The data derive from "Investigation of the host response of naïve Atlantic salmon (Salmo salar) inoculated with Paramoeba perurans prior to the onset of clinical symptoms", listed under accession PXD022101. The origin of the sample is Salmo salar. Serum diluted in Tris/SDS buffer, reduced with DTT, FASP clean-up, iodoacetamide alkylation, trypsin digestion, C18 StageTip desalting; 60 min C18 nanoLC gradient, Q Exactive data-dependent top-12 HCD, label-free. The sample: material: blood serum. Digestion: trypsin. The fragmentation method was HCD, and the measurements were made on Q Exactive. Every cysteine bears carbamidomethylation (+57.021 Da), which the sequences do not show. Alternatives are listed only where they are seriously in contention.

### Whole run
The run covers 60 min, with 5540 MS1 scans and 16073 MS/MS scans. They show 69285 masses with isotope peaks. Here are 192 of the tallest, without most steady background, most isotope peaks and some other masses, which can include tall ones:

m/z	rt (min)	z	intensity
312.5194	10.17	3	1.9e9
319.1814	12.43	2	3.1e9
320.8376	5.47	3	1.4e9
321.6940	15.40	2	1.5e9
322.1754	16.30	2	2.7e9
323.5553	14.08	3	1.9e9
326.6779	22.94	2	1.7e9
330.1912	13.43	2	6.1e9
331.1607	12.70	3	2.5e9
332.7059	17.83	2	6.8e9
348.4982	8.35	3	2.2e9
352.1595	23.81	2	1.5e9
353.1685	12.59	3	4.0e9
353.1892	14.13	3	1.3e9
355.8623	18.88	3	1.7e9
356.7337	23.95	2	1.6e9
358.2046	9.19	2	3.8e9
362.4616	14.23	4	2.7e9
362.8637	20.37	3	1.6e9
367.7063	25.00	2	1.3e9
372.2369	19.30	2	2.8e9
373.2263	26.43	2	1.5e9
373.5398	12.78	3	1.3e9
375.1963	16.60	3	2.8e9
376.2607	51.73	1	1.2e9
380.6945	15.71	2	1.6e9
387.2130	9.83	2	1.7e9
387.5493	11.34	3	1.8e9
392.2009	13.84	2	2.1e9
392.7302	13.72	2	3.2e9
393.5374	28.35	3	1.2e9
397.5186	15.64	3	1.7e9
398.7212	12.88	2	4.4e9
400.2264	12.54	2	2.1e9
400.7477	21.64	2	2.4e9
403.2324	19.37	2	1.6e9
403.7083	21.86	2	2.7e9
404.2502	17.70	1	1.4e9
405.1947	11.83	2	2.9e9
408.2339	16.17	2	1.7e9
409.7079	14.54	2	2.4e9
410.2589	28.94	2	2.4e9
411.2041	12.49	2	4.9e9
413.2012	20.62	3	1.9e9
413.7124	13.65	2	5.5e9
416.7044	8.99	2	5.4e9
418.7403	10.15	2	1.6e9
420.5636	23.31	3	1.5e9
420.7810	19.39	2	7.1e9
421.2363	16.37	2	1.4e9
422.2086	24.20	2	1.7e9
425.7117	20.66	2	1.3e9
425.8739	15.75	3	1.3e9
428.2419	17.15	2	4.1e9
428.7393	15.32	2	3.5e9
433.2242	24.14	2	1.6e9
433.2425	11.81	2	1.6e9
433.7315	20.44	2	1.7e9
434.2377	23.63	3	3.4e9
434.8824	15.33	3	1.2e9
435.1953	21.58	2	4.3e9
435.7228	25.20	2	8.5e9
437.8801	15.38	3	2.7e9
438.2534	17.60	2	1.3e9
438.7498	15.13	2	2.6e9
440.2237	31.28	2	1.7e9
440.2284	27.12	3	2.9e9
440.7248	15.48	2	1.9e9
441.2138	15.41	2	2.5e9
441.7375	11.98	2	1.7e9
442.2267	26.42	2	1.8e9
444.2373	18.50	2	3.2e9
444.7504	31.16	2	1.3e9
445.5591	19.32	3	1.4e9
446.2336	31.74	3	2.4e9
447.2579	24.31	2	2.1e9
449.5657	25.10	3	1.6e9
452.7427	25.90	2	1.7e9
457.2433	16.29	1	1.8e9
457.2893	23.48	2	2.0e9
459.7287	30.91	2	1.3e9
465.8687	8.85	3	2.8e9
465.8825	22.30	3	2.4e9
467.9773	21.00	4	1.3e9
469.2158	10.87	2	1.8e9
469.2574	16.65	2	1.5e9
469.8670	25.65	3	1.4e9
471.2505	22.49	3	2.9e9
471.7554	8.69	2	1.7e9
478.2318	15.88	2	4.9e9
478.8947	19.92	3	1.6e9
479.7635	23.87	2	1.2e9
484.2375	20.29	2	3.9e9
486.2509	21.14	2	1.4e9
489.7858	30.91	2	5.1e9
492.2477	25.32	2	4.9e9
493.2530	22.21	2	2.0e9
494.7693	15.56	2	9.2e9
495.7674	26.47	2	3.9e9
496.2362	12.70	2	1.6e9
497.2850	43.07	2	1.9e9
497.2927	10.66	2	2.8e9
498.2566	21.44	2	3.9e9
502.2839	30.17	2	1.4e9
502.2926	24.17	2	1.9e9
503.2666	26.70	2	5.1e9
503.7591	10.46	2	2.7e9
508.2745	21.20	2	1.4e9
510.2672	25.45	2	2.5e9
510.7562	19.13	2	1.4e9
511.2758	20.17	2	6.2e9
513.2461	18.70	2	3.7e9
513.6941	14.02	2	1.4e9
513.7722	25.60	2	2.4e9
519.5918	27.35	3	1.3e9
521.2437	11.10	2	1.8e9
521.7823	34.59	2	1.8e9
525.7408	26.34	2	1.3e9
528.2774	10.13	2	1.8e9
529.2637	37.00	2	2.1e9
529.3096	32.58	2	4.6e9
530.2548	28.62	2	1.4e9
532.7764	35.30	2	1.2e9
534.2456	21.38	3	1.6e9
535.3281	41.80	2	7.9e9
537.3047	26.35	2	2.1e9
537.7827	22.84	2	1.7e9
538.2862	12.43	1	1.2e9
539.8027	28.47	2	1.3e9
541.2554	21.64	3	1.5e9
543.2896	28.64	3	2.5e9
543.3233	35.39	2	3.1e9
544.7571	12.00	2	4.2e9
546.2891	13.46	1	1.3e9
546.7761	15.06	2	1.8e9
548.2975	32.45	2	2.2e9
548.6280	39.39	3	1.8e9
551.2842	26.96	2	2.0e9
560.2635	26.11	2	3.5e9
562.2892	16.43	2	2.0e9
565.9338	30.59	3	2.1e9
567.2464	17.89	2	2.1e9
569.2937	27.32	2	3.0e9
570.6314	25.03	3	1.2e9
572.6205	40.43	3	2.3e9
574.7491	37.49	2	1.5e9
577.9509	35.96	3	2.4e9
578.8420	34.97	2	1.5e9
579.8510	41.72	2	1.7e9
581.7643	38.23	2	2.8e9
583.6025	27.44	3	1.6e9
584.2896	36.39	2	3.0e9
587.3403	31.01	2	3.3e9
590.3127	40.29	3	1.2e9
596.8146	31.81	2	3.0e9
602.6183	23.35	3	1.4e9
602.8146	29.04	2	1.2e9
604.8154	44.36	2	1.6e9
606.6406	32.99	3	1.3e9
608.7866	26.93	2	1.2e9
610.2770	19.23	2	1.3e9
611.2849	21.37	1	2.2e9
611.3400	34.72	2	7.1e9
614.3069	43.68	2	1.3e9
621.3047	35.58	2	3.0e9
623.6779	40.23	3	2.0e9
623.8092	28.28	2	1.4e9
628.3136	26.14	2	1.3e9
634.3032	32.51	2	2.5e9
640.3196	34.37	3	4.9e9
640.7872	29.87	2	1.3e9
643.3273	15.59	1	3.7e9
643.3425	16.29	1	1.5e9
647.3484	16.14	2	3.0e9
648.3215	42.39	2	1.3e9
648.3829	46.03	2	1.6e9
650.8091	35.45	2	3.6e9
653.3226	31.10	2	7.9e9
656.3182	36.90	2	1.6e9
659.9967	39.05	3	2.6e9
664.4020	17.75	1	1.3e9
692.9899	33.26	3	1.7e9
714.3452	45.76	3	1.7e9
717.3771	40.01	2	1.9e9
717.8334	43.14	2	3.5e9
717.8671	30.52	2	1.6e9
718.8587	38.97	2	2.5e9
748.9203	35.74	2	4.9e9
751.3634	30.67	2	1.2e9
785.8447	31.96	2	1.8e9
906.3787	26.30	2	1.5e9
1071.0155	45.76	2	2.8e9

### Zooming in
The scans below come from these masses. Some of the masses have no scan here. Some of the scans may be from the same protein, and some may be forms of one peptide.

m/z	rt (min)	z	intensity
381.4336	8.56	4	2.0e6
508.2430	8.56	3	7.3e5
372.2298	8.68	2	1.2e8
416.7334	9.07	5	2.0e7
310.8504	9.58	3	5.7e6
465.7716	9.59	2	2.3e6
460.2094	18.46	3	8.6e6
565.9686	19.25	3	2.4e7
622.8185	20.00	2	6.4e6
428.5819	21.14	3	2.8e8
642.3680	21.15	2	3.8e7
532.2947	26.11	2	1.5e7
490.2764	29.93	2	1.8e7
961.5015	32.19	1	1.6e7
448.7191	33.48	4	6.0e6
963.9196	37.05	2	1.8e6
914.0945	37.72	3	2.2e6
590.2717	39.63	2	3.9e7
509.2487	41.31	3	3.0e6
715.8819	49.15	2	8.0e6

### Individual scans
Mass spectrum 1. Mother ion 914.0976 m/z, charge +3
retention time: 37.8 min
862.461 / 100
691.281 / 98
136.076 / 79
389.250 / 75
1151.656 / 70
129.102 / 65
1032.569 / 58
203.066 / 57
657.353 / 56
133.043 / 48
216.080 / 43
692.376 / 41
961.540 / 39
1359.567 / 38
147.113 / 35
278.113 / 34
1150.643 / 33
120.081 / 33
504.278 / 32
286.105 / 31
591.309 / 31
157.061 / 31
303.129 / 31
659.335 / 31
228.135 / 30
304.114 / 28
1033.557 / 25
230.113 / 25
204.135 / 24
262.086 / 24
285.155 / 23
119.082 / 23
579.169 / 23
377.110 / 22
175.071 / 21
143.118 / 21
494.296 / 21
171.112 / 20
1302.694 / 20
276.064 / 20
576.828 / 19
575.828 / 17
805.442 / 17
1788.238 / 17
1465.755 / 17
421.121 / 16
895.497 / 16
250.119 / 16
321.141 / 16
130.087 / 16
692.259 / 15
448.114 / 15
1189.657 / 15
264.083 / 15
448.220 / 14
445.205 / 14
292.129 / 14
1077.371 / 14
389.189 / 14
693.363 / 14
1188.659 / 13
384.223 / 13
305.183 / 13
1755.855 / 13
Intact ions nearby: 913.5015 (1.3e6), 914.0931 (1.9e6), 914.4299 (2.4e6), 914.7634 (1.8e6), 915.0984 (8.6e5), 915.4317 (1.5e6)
Candidates, best first:
- SDTCDGDSGGPLLYNGVAVGITSN(deam)GGKK (near certain, 99%)
Assignments:
| m/z | ion |
|---|---|
| 147.113 | y1 |
| 389.250 | y4 |
| 504.278 | y5 |
| 591.309 | y6 |
| 805.442 | y8 |
| 862.461 | y9 |
| 1032.569 | y11 |
| 1188.659 | y13 |
| 1302.694 | y14 |
| 1465.755 | y15 |
| 203.066 | b2 |
| 304.114 | b3 |
| 579.169 | b5 |
| 129.102 | y1-H2O |
| 130.087 | y1-NH3 |
| 286.105 | b3-H2O |
| 175.071 | a2 |
| 228.135 | int(GVA) |
| 377.110 | int(DTC) |
| 448.114 | int(CDGD) |
| 448.220 | int(LYNG) |
| 133.043 | C(cam) immonium |
| 136.076 | Y immonium |
| 1189.657 | y13 isotope |

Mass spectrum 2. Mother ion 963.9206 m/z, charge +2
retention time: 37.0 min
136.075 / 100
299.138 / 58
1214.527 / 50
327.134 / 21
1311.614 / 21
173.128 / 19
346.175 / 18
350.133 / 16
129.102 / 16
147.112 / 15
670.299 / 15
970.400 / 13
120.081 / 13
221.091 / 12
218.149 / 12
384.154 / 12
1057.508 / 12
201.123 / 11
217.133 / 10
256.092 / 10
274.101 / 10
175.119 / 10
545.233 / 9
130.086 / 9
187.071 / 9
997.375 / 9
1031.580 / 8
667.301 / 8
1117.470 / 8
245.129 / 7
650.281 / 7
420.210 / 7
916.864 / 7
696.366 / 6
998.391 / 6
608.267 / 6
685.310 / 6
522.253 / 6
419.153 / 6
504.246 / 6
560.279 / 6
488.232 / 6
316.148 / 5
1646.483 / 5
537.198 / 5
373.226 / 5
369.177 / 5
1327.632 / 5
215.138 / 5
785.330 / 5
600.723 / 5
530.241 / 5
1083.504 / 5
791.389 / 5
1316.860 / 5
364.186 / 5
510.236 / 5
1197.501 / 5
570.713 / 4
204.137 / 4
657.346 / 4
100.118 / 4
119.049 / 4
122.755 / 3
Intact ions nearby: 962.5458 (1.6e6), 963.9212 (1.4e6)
Candidates, best first:
- YYGESLPFGQDSYSDAK (near certain, 99%)
Assignments:
| m/z | ion |
|---|---|
| 147.112 | y1 |
| 218.149 | y2 |
| 420.210 | y4 |
| 670.299 | y6 |
| 785.330 | y7 |
| 970.400 | y9 |
| 1117.470 | y10 |
| 1214.527 | y11 |
| 1327.632 | y12 |
| 327.134 | b2 |
| 384.154 | b3 |
| 129.102 | y1-H2O |
| 130.086 | y1-NH3 |
| 201.123 | y2-NH3 |
| 316.148 | y3-NH3 |
| 1197.501 | y11-NH3 |
| 299.138 | a2 |
| 187.071 | int(GE) |
| 217.133 | int(PF-CO) |
| 221.091 | int(YG) |
| 245.129 | int(PF) |
| 256.092 | int(GES-H2O) |
| 274.101 | int(GES) |
| 350.133 | int(YGE) |
| 545.233 | int(PFGQD) |
| 120.081 | F immonium |
| 136.075 | Y immonium |

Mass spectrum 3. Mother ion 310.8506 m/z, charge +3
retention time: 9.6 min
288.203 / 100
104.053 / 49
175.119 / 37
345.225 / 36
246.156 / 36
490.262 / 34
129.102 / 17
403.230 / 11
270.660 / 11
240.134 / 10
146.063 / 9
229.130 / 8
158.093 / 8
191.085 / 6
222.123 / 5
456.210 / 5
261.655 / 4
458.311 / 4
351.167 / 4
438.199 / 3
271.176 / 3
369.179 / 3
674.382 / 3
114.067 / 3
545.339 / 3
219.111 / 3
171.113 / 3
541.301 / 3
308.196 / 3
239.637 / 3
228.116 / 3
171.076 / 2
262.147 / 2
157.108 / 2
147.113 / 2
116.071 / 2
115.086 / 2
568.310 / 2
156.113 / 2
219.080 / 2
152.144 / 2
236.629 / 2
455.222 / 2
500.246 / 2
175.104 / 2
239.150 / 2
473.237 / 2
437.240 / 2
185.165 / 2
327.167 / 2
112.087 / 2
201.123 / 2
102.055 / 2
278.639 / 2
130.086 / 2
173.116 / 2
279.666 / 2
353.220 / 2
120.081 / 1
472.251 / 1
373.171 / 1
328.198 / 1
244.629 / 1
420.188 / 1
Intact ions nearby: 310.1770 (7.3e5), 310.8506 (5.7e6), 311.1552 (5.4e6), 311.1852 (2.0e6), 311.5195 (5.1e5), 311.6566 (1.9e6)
Candidates, best first:
- QKESLVAR (near certain, 99%)
Assignments:
| m/z | ion |
|---|---|
| 175.119 | y1 |
| 246.156 | y2 |
| 345.225 | y3 |
| 173.116 | y3²⁺ |
| 458.311 | y4 |
| 545.339 | y5 |
| 674.382 | y6 |
| 473.237 | b4 |
| 157.108 | y1-H2O |
| 158.093 | y1-NH3 |
| 229.130 | y2-NH3 |
| 328.198 | y3-NH3 |
| 239.150 | b2-H2O |
| 240.134 | b2-NH3 |
| 120.081 | b2-H2O²⁺ |
| 369.179 | b3-NH3 |
| 455.222 | b4-H2O |
| 456.210 | b4-NH3 |
| 228.116 | b4-H2O²⁺ |
| 568.310 | b5-H2O |
| 102.055 | E immonium |
| 112.087 | R-NH3 immonium |

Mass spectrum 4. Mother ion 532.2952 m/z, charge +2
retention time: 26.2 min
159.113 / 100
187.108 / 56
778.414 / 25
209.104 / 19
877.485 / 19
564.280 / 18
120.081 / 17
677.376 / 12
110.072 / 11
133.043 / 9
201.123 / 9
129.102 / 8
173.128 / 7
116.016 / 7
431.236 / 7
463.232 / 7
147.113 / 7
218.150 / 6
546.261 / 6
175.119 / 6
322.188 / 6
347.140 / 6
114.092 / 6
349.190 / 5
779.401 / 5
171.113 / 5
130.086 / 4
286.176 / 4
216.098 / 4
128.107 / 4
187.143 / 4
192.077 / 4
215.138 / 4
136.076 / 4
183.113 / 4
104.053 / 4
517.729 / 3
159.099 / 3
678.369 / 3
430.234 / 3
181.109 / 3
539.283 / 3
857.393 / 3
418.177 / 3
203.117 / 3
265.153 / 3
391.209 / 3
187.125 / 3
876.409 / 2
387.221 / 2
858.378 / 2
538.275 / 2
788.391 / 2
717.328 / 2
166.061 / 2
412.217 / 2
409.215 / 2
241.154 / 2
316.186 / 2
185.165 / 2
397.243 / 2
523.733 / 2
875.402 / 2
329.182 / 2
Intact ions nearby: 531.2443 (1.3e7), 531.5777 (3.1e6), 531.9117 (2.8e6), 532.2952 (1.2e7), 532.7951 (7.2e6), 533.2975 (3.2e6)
Candidates, best first:
- SVVTITNMAK (near certain, 99%)
Assignments:
| m/z | ion |
|---|---|
| 147.113 | y1 |
| 218.150 | y2 |
| 349.190 | y3 |
| 463.232 | y4 |
| 564.280 | y5 |
| 778.414 | y7 |
| 877.485 | y8 |
| 187.108 | b2 |
| 286.176 | b3 |
| 387.221 | b4 |
| 129.102 | y1-H2O |
| 130.086 | y1-NH3 |
| 201.123 | y2-NH3 |
| 430.234 | y8-H2O²⁺ |
| 159.113 | a2 |
| 187.143 | int(TI-CO) |
| 215.138 | int(TI) |
| 216.098 | int(TN) |
| 316.186 | int(TIT) |
| 329.182 | int(ITN) |
| 347.140 | int(TNM) |
| 418.177 | int(TNMA) |
| 104.053 | M immonium |
Likely interfering peptide: AHISFCPTMDQQR (3+), giving y1 175.119, b2 209.104, b3 322.188, y3 431.236, y4 546.261, y7 875.402

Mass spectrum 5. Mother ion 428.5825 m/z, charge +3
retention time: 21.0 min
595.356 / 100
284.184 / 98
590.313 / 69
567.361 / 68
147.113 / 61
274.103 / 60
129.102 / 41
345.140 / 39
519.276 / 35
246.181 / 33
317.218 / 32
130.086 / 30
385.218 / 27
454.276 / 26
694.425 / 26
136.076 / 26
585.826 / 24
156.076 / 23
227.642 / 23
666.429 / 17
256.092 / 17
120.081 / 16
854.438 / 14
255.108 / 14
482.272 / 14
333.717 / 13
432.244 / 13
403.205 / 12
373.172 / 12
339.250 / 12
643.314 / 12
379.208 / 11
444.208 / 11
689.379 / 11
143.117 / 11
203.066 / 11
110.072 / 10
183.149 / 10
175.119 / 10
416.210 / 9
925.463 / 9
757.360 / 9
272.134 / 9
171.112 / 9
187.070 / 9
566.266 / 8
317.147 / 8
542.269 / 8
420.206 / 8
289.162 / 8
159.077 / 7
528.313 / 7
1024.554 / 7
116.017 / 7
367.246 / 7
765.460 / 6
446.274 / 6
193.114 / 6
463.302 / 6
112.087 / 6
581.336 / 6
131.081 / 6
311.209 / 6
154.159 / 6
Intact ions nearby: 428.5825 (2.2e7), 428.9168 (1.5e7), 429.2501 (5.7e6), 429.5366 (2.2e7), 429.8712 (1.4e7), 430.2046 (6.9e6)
Candidates, best first:
- LDRPIVASDAVK (near certain, 99%)
Assignments:
| m/z | ion |
|---|---|
| 147.113 | y1 |
| 246.181 | y2 |
| 317.218 | y3 |
| 432.244 | y4 |
| 519.276 | y5 |
| 590.313 | y6 |
| 689.379 | y7 |
| 528.313 | y10²⁺ |
| 585.826 | y11²⁺ |
| 385.218 | b3 |
| 193.114 | b3²⁺ |
| 482.272 | b4 |
| 595.356 | b5 |
| 694.425 | b6 |
| 765.460 | b7 |
| 129.102 | y1-H2O |
| 130.086 | y1-NH3 |
| 454.276 | a4 |
| 567.361 | a5 |
| 666.429 | a6 |
| 256.092 | int(ASD-H2O) |
| 274.103 | int(ASD) |
| 345.140 | int(ASDA) |
| 367.246 | int(RPI) |
| 373.172 | int(VASD) |
| 112.087 | R-NH3 immonium |

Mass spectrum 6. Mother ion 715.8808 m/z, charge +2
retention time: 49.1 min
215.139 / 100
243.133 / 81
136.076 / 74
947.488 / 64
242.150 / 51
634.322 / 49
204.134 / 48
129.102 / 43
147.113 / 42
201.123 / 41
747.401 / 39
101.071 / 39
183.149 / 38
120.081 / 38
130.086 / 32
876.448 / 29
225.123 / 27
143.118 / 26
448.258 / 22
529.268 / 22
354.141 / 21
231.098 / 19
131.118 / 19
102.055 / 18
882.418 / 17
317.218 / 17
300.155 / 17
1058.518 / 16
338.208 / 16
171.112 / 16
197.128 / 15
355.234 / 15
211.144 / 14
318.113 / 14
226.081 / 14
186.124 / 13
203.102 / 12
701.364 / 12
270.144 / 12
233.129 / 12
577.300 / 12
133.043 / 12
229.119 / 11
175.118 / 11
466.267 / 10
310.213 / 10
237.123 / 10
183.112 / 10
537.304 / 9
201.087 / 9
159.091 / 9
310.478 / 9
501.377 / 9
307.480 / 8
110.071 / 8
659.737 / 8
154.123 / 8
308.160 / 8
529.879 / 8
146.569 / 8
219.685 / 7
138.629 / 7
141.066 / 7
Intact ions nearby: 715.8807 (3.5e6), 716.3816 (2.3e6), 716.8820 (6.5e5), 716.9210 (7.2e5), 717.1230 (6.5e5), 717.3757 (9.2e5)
Candidates, best first:
- ELLQAELGEMLGK (near certain, 99%)
Assignments:
| m/z | ion |
|---|---|
| 147.113 | y1 |
| 204.134 | y2 |
| 317.218 | y3 |
| 448.258 | y4 |
| 577.300 | y5 |
| 634.322 | y6 |
| 747.401 | y7 |
| 876.448 | y8 |
| 947.488 | y9 |
| 243.133 | b2 |
| 129.102 | y1-H2O |
| 130.086 | y1-NH3 |
| 186.124 | y2-H2O |
| 1058.518 | y10-NH3 |
| 529.268 | y10-H2O²⁺ |
| 225.123 | b2-H2O |
| 338.208 | b3-H2O |
| 466.267 | b4-H2O |
| 537.304 | b5-H2O |
| 102.055 | a1 |
| 215.139 | a2 |
| 143.118 | int(LG-CO) |
| 171.112 | int(LG) |
| 201.087 | int(AE) |
| 242.150 | int(LQ) |
| 300.155 | int(ELG) |
| 318.113 | int(GEM) |
| 355.234 | int(LLQ) |
| 101.071 | Q immonium |

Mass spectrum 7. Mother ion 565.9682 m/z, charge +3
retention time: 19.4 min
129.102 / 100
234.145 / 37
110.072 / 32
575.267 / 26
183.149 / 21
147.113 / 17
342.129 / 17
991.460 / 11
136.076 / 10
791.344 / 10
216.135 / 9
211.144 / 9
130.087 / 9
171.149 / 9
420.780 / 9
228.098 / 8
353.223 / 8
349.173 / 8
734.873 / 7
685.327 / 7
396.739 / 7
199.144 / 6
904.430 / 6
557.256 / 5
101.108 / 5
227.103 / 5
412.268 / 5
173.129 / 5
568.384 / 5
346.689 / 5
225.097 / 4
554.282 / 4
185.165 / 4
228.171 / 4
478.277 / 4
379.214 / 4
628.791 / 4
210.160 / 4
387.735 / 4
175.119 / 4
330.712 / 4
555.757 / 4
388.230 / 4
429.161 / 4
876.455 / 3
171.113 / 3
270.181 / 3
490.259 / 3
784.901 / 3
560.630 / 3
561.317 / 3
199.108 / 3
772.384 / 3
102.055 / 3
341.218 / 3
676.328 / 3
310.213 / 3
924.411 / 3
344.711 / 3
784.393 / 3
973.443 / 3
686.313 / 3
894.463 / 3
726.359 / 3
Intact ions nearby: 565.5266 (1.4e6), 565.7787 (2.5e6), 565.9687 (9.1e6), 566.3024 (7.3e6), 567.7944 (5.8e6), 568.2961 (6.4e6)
Candidates, best first:
- KVVLGAHSLSEPEDSK (near certain, 99%)
Assignments:
| m/z | ion |
|---|---|
| 147.113 | y1 |
| 234.145 | y2 |
| 349.173 | y3 |
| 575.267 | y5 |
| 791.344 | y7 |
| 904.430 | y8 |
| 991.460 | y9 |
| 628.791 | y12²⁺ |
| 685.327 | y13²⁺ |
| 734.873 | y14²⁺ |
| 784.393 | y15²⁺ |
| 228.171 | b2 |
| 568.384 | b6 |
| 353.223 | b7²⁺ |
| 396.739 | b8²⁺ |
| 561.317 | b11²⁺ |
| 129.102 | y1-H2O |
| 130.087 | y1-NH3 |
| 216.135 | y2-H2O |
| 557.256 | y5-H2O |
| 973.443 | y9-H2O |
| 555.757 | y10-H2O²⁺ |
| 676.328 | y13-H2O²⁺ |
| 726.359 | y14-NH3²⁺ |
| 210.160 | b2-H2O |
| 211.144 | b2-NH3 |
| 310.213 | b3-NH3 |
| 344.711 | b7-NH3²⁺ |
| 387.735 | b8-H2O²⁺ |
| 388.230 | b8-NH3²⁺ |
| 101.108 | a1 |
| 171.113 | int(LG) |
| 171.149 | int(VV-CO) |
| 199.108 | int(EP-CO) |
| 199.144 | int(VV) |
| 225.097 | int(HS) |
| 227.103 | int(EP) |
| 270.181 | int(VLG) |
| 341.218 | int(VLGA) |
| 342.129 | int(PED) |
| 429.161 | int(PEDS) |
| 102.055 | E immonium |
| 110.072 | H immonium |
| 784.901 | y15²⁺ isotope |

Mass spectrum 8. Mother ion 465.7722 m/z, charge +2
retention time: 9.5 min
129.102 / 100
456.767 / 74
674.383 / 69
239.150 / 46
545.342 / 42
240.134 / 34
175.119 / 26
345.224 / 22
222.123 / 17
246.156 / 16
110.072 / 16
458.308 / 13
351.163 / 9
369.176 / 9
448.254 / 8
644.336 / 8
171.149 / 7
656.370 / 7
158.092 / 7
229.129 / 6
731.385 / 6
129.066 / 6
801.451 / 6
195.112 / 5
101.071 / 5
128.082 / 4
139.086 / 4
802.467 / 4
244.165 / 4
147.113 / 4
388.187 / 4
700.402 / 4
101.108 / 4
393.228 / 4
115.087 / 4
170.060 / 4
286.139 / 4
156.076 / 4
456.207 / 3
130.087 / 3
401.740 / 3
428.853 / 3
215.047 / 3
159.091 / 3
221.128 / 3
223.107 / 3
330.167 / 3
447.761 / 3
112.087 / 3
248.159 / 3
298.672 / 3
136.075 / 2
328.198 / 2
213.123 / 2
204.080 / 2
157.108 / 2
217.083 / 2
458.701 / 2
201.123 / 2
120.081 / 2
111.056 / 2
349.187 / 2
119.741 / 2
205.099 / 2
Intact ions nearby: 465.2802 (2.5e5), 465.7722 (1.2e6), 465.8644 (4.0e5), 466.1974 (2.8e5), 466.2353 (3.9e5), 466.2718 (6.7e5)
Same neutral mass as scan 3, in a different charge state and at about the same time. Shared peaks include that scan's y1, y2, y3, y4, y5 and y6.
Candidates, best first:
- QKESLVAR (near certain, 99%)
Assignments:
| m/z | ion |
|---|---|
| 175.119 | y1 |
| 246.156 | y2 |
| 345.224 | y3 |
| 458.308 | y4 |
| 545.342 | y5 |
| 674.383 | y6 |
| 401.740 | y7²⁺ |
| 157.108 | y1-H2O |
| 158.092 | y1-NH3 |
| 229.129 | y2-NH3 |
| 328.198 | y3-NH3 |
| 656.370 | y6-H2O |
| 393.228 | y7-NH3²⁺ |
| 239.150 | b2-H2O |
| 240.134 | b2-NH3 |
| 369.176 | b3-NH3 |
| 456.207 | b4-NH3 |
| 101.071 | a1 |
| 456.767 | prec-H2O²⁺ |
| 201.123 | int(SL) |
| 217.083 | int(ES) |
| 330.167 | int(ESL) |
| 101.108 | K immonium |
| 112.087 | R-NH3 immonium |

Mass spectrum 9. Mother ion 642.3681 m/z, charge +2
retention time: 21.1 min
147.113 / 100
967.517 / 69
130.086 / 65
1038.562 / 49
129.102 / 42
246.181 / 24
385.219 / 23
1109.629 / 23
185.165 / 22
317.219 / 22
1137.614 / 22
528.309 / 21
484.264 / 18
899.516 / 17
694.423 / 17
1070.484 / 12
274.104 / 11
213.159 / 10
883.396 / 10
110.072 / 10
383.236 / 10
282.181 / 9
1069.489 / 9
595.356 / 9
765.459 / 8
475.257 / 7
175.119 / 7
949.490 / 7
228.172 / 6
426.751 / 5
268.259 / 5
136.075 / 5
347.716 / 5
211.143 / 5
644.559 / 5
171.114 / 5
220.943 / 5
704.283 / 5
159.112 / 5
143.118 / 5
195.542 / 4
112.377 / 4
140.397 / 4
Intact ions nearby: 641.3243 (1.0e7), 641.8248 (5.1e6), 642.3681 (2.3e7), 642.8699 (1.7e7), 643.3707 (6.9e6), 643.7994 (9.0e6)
Same neutral mass as scan 5, in a different charge state and at about the same time. The peaks in common include scan 5's b3, b5, b6, b7, y1, y2, y3 and y10²⁺.
Candidates, best first:
- LDRPIVASDAVK (near certain, 99%)
Assignments:
| m/z | ion |
|---|---|
| 147.113 | y1 |
| 246.181 | y2 |
| 317.219 | y3 |
| 899.516 | y9 |
| 528.309 | y10²⁺ |
| 385.219 | b3 |
| 595.356 | b5 |
| 694.423 | b6 |
| 347.716 | b6²⁺ |
| 765.459 | b7 |
| 383.236 | b7²⁺ |
| 426.751 | b8²⁺ |
| 967.517 | b9 |
| 484.264 | b9²⁺ |
| 1038.562 | b10 |
| 1137.614 | b11 |
| 129.102 | y1-H2O |
| 130.086 | y1-NH3 |
| 228.172 | y2-H2O |
| 475.257 | b9-H2O²⁺ |
| 1109.629 | a11 |
| 143.118 | int(VA-CO) |
| 171.114 | int(VA) |
| 185.165 | int(IV-CO) |
| 211.143 | int(PI) |
| 213.159 | int(IV) |
| 274.104 | int(ASD) |

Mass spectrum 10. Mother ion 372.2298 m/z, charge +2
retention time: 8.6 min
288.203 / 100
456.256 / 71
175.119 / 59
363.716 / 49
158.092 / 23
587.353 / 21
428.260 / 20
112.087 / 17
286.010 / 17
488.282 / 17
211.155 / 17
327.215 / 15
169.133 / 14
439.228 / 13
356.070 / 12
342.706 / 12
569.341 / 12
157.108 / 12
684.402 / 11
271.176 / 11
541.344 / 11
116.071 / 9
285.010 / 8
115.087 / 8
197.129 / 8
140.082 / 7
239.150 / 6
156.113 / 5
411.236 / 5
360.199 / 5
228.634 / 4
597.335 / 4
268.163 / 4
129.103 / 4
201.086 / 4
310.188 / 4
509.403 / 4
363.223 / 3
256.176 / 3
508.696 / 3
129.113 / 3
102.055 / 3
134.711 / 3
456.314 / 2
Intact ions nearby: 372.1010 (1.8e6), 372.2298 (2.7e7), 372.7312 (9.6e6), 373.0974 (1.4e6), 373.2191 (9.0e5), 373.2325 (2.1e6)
Candidates, best first: unidentified

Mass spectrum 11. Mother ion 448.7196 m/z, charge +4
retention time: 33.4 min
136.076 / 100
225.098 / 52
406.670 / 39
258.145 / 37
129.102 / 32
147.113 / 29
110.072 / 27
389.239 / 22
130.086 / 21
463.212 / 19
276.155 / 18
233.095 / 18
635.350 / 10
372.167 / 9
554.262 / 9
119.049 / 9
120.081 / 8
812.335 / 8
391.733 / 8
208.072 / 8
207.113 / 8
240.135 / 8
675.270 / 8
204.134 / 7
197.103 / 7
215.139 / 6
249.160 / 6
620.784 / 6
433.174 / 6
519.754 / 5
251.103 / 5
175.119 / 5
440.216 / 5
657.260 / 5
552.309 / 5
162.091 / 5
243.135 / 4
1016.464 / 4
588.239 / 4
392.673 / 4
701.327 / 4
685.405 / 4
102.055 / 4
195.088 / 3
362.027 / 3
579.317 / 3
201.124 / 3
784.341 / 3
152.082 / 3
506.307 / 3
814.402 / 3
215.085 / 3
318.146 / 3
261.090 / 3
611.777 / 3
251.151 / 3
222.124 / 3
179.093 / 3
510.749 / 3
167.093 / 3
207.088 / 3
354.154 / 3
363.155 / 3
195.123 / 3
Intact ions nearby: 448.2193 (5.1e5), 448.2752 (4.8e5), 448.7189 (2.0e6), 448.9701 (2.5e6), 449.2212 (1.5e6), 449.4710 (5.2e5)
Candidates, best first:
- SHFSSEHLLSDYLEK (near certain, 99%)
Assignments:
| m/z | ion |
|---|---|
| 147.113 | y1 |
| 276.155 | y2 |
| 389.239 | y3 |
| 195.123 | y3²⁺ |
| 225.098 | b2 |
| 372.167 | b3 |
| 675.270 | b6 |
| 812.335 | b7 |
| 406.670 | b7²⁺ |
| 463.212 | b8²⁺ |
| 519.754 | b9²⁺ |
| 620.784 | b11²⁺ |
| 129.102 | y1-H2O |
| 130.086 | y1-NH3 |
| 258.145 | y2-H2O |
| 207.088 | b2-H2O |
| 354.154 | b3-H2O |
| 657.260 | b6-H2O |
| 510.749 | b9-H2O²⁺ |
| 554.262 | b10-H2O²⁺ |
| 611.777 | b11-H2O²⁺ |
| 197.103 | a2 |
| 784.341 | a7 |
| 201.124 | int(LS) |
| 215.139 | int(LE-CO) |
| 243.135 | int(LE) |
| 251.151 | int(HL) |
| 102.055 | E immonium |
| 110.072 | H immonium |
| 120.081 | F immonium |
| 136.076 | Y immonium |

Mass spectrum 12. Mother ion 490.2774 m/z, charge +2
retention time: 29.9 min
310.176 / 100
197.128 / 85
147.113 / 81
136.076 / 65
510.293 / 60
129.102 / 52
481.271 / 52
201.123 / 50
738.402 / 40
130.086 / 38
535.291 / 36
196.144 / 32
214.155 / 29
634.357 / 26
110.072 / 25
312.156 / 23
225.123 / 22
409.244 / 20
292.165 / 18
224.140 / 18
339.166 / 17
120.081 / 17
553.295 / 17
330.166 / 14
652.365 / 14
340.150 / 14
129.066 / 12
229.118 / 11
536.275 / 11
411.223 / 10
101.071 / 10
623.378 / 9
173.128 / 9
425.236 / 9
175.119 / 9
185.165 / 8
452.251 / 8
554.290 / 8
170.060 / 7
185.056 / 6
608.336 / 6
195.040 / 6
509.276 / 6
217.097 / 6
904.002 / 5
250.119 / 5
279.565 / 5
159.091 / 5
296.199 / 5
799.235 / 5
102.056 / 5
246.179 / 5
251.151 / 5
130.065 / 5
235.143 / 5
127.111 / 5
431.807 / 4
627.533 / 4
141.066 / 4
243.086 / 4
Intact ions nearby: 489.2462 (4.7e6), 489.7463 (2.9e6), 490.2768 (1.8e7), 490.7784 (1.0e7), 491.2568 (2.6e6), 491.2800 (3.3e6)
Candidates, best first:
- QLDITVYK (near certain, 99%)
Assignments:
| m/z | ion |
|---|---|
| 147.113 | y1 |
| 310.176 | y2 |
| 409.244 | y3 |
| 510.293 | y4 |
| 623.378 | y5 |
| 738.402 | y6 |
| 129.102 | y1-H2O |
| 130.086 | y1-NH3 |
| 292.165 | y2-H2O |
| 224.140 | b2-H2O |
| 225.123 | b2-NH3 |
| 339.166 | b3-H2O |
| 340.150 | b3-NH3 |
| 452.251 | b4-H2O |
| 553.295 | b5-H2O |
| 652.365 | b6-H2O |
| 101.071 | a1 |
| 214.155 | a2 |
| 481.271 | prec-H2O²⁺ |
| 173.128 | int(TV-CO) |
| 201.123 | int(TV) |
| 229.118 | int(LD) |
| 312.156 | int(DIT-H2O) |
| 330.166 | int(DIT) |
| 136.076 | Y immonium |

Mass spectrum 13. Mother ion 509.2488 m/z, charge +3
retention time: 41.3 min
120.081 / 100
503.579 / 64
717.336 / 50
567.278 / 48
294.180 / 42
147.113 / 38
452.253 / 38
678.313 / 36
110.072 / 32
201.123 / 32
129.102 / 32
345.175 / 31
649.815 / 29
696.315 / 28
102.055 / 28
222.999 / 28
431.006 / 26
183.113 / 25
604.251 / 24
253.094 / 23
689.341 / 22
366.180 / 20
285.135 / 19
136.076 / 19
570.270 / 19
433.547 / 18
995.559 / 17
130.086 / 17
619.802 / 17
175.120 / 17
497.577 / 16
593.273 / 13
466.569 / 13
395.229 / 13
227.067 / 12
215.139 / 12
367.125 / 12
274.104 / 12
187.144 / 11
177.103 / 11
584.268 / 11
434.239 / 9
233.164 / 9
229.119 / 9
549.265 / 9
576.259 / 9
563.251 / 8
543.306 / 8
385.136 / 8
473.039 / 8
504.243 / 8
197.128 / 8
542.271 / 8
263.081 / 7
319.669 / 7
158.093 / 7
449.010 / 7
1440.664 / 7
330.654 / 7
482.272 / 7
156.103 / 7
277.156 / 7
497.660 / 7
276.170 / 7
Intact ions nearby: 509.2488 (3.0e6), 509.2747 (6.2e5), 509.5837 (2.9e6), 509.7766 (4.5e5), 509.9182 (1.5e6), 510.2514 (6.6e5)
Candidates, best first:
- IDHFGFLEDGTFK (near certain, 99%)
Assignments:
| m/z | ion |
|---|---|
| 147.113 | y1 |
| 294.180 | y2 |
| 395.229 | y3 |
| 452.253 | y4 |
| 567.278 | y5 |
| 696.315 | y6 |
| 229.119 | b2 |
| 366.180 | b3 |
| 570.270 | b5 |
| 717.336 | b6 |
| 129.102 | y1-H2O |
| 130.086 | y1-NH3 |
| 276.170 | y2-H2O |
| 277.156 | y2-NH3 |
| 434.239 | y4-H2O |
| 549.265 | y5-H2O |
| 678.313 | y6-H2O |
| 201.123 | a2 |
| 542.271 | a5 |
| 689.341 | a6 |
| 503.579 | prec-NH3³⁺ |
| 253.094 | int(DH) |
| 274.104 | int(DGT) |
| 285.135 | int(HF) |
| 102.055 | E immonium |
| 110.072 | H immonium |
| 120.081 | F immonium |

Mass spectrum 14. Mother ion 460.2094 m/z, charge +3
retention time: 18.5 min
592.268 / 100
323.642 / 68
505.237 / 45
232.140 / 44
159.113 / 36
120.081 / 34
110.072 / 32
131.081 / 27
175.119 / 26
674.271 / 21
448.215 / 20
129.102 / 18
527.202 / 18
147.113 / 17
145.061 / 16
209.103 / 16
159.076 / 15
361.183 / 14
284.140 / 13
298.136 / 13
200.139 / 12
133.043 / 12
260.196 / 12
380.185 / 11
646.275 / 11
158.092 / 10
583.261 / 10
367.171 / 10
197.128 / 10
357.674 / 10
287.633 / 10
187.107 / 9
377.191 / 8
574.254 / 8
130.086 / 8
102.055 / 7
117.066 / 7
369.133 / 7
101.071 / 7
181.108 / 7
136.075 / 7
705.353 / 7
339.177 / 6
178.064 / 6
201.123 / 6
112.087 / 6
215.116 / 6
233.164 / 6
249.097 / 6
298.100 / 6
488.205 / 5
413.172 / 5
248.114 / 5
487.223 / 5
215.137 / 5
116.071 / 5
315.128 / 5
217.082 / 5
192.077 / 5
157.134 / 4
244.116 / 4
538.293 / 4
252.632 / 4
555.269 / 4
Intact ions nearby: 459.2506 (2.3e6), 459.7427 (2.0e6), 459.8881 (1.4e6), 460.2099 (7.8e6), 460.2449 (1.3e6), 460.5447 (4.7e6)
Candidates, best first:
- SAAHCFLSGSEGR (near certain, 99%)
Assignments:
| m/z | ion |
|---|---|
| 175.119 | y1 |
| 232.140 | y2 |
| 361.183 | y3 |
| 448.215 | y4 |
| 505.237 | y5 |
| 592.268 | y6 |
| 705.353 | y7 |
| 159.076 | b2 |
| 367.171 | b4 |
| 527.202 | b5 |
| 674.271 | b6 |
| 158.092 | y1-NH3 |
| 215.116 | y2-NH3 |
| 487.223 | y5-H2O |
| 488.205 | y5-NH3 |
| 244.116 | y5-H2O²⁺ |
| 287.633 | y6-H2O²⁺ |
| 131.081 | a2 |
| 339.177 | a4 |
| 646.275 | a6 |
| 117.066 | int(SG-CO) |
| 145.061 | int(SG) |
| 181.108 | int(AH-CO) |
| 201.123 | int(LS) |
| 209.103 | int(AH) |
| 217.082 | int(SE) |
| 369.133 | int(AHC) |
| 102.055 | E immonium |
| 110.072 | H immonium |
| 112.087 | R-NH3 immonium |
| 120.081 | F immonium |
| 133.043 | C(cam) immonium |

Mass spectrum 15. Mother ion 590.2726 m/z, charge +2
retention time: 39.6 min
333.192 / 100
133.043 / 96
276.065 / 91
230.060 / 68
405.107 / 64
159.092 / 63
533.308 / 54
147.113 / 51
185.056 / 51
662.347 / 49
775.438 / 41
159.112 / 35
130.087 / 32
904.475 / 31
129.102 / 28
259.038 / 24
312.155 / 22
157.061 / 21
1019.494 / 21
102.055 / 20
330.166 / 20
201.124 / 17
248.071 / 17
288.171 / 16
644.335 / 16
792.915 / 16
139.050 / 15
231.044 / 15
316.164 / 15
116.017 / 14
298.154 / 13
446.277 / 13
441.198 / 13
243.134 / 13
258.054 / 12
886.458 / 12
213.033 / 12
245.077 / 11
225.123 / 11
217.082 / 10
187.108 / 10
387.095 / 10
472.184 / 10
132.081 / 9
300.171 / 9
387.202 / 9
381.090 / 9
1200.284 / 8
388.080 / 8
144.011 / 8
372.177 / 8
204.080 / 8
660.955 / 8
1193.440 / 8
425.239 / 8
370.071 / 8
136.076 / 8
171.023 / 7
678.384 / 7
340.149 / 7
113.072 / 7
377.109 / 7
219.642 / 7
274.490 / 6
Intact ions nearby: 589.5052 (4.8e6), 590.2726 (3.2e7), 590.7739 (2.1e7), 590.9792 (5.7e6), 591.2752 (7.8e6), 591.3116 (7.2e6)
Candidates, best first:
- CDELESLWK (near certain, 99%)
Assignments:
| m/z | ion |
|---|---|
| 147.113 | y1 |
| 333.192 | y2 |
| 446.277 | y3 |
| 533.308 | y4 |
| 662.347 | y5 |
| 775.438 | y6 |
| 904.475 | y7 |
| 1019.494 | y8 |
| 276.065 | b2 |
| 405.107 | b3 |
| 129.102 | y1-H2O |
| 130.087 | y1-NH3 |
| 316.164 | y2-NH3 |
| 644.335 | y5-H2O |
| 886.458 | y7-H2O |
| 258.054 | b2-H2O |
| 387.095 | b3-H2O |
| 133.043 | a1 |
| 248.071 | a2 |
| 377.109 | a3 |
| 201.124 | int(SL) |
| 217.082 | int(ES) |
| 225.123 | int(EL-H2O) |
| 243.134 | int(EL) |
| 245.077 | int(DE) |
| 300.171 | int(LW) |
| 312.155 | int(LES-H2O) |
| 330.166 | int(LES) |
| 372.177 | int(ELE) |
| 387.202 | int(SLW) |
| 102.055 | E immonium |
| 159.092 | W immonium |

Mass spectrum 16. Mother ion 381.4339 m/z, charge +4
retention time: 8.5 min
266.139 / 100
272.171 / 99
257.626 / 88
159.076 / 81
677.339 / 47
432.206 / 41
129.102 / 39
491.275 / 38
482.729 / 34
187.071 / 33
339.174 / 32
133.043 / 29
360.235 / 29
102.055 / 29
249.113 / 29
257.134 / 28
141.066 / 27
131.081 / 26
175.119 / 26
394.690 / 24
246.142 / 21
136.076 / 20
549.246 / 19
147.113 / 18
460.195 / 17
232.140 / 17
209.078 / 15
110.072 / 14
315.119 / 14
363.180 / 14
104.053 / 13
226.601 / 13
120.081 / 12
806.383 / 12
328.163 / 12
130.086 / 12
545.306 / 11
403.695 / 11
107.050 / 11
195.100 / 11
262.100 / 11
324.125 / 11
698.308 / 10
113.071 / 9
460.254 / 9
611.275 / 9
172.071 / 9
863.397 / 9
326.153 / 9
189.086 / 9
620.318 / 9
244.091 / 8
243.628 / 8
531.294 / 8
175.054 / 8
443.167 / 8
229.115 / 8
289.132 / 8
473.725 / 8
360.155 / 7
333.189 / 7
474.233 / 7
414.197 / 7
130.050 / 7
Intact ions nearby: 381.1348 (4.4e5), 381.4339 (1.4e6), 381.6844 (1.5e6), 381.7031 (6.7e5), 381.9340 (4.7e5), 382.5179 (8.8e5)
Candidates, best first:
- CKNGVTGEGEMGRK (near certain, 99%)
Assignments:
| m/z | ion |
|---|---|
| 147.113 | y1 |
| 360.235 | y3 |
| 491.275 | y4 |
| 246.142 | y4²⁺ |
| 620.318 | y5 |
| 677.339 | y6 |
| 339.174 | y6²⁺ |
| 806.383 | y7 |
| 403.695 | y7²⁺ |
| 863.397 | y8 |
| 432.206 | y8²⁺ |
| 482.729 | y9²⁺ |
| 289.132 | b2 |
| 460.195 | b4 |
| 129.102 | y1-H2O |
| 130.086 | y1-NH3 |
| 394.690 | y7-H2O²⁺ |
| 473.725 | y9-H2O²⁺ |
| 443.167 | b4-NH3 |
| 133.043 | a1 |
| 244.091 | int(GEG) |
| 102.055 | E immonium |
| 104.053 | M immonium |

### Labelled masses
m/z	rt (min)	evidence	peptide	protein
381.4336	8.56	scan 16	CKNGVTGEGEMGRK	ITB1
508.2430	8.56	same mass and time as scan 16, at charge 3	CKNGVTGEGEMGRK	ITB1
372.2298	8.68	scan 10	unlabelled	-
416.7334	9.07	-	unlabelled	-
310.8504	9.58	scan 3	QKESLVAR	Sulfhydryl oxidase (A0A1S3PBL0)
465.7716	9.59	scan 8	QKESLVAR	Sulfhydryl oxidase (A0A1S3PBL0)
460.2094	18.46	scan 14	SAAHCFLSGSEGR	trypsin (M4V2E4)
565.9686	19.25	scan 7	KVVLGAHSLSEPEDSK	trypsin (M4V2E4)
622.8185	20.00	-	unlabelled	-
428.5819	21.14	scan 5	LDRPIVASDAVK	trypsin (M4V2E4)
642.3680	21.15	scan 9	LDRPIVASDAVK	trypsin (M4V2E4)
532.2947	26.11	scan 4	SVVTITNMAK	Vascular cell adhesion protein 1-like isoform X1 (A0ABM3CJ42)
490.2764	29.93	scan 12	QLDITVYK	Vascular cell adhesion protein 1-like isoform X1 (A0ABM3CJ42)
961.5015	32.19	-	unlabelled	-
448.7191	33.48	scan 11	SHFSSEHLLSDYLEK	Sulfhydryl oxidase (A0A1S3PBL0)
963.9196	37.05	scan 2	YYGESLPFGQDSYSDAK	prcp
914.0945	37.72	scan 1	SDTCDGDSGGPLLYNGVAVGITSN(deam)GGKK	trypsin (M4V2E4)
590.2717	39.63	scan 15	CDELESLWK	ITB1
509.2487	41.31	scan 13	IDHFGFLEDGTFK	prcp
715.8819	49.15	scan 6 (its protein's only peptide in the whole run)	ELLQAELGEMLGK	Protein S100 (A0A1S3PXD9) (rests on one peptide)

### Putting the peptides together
- Scans 1, 5, 7, 9 and 14: 4 peptides of trypsin (LOC101448046, M4V2E4). These scans cover residues 28-56, 84-95 and 166-193 of its 219 residues.
- Scans 2 and 13: 2 peptides of Lysosomal Pro-X carboxypeptidase isoform X1 (prcp, A0ABM3DMQ5). These scans cover residues 63-75 and 130-146 of its 503 residues.
- Scans 3, 8 and 11: 2 peptides of Sulfhydryl oxidase (LOC106584316, A0A1S3PBL0). These scans cover residues 539-553 and 561-568 of its 812 residues.
- Scans 4 and 12: 2 peptides of Vascular cell adhesion protein 1-like isoform X1 (LOC106595424, A0ABM3CJ42). These scans cover residues 96-103 and 272-281 of its 330 residues.
- Scans 15 and 16: 2 peptides of Integrin beta (ITB1, C0HBK5). These scans cover residues 76-84 and 401-414 of its 767 residues.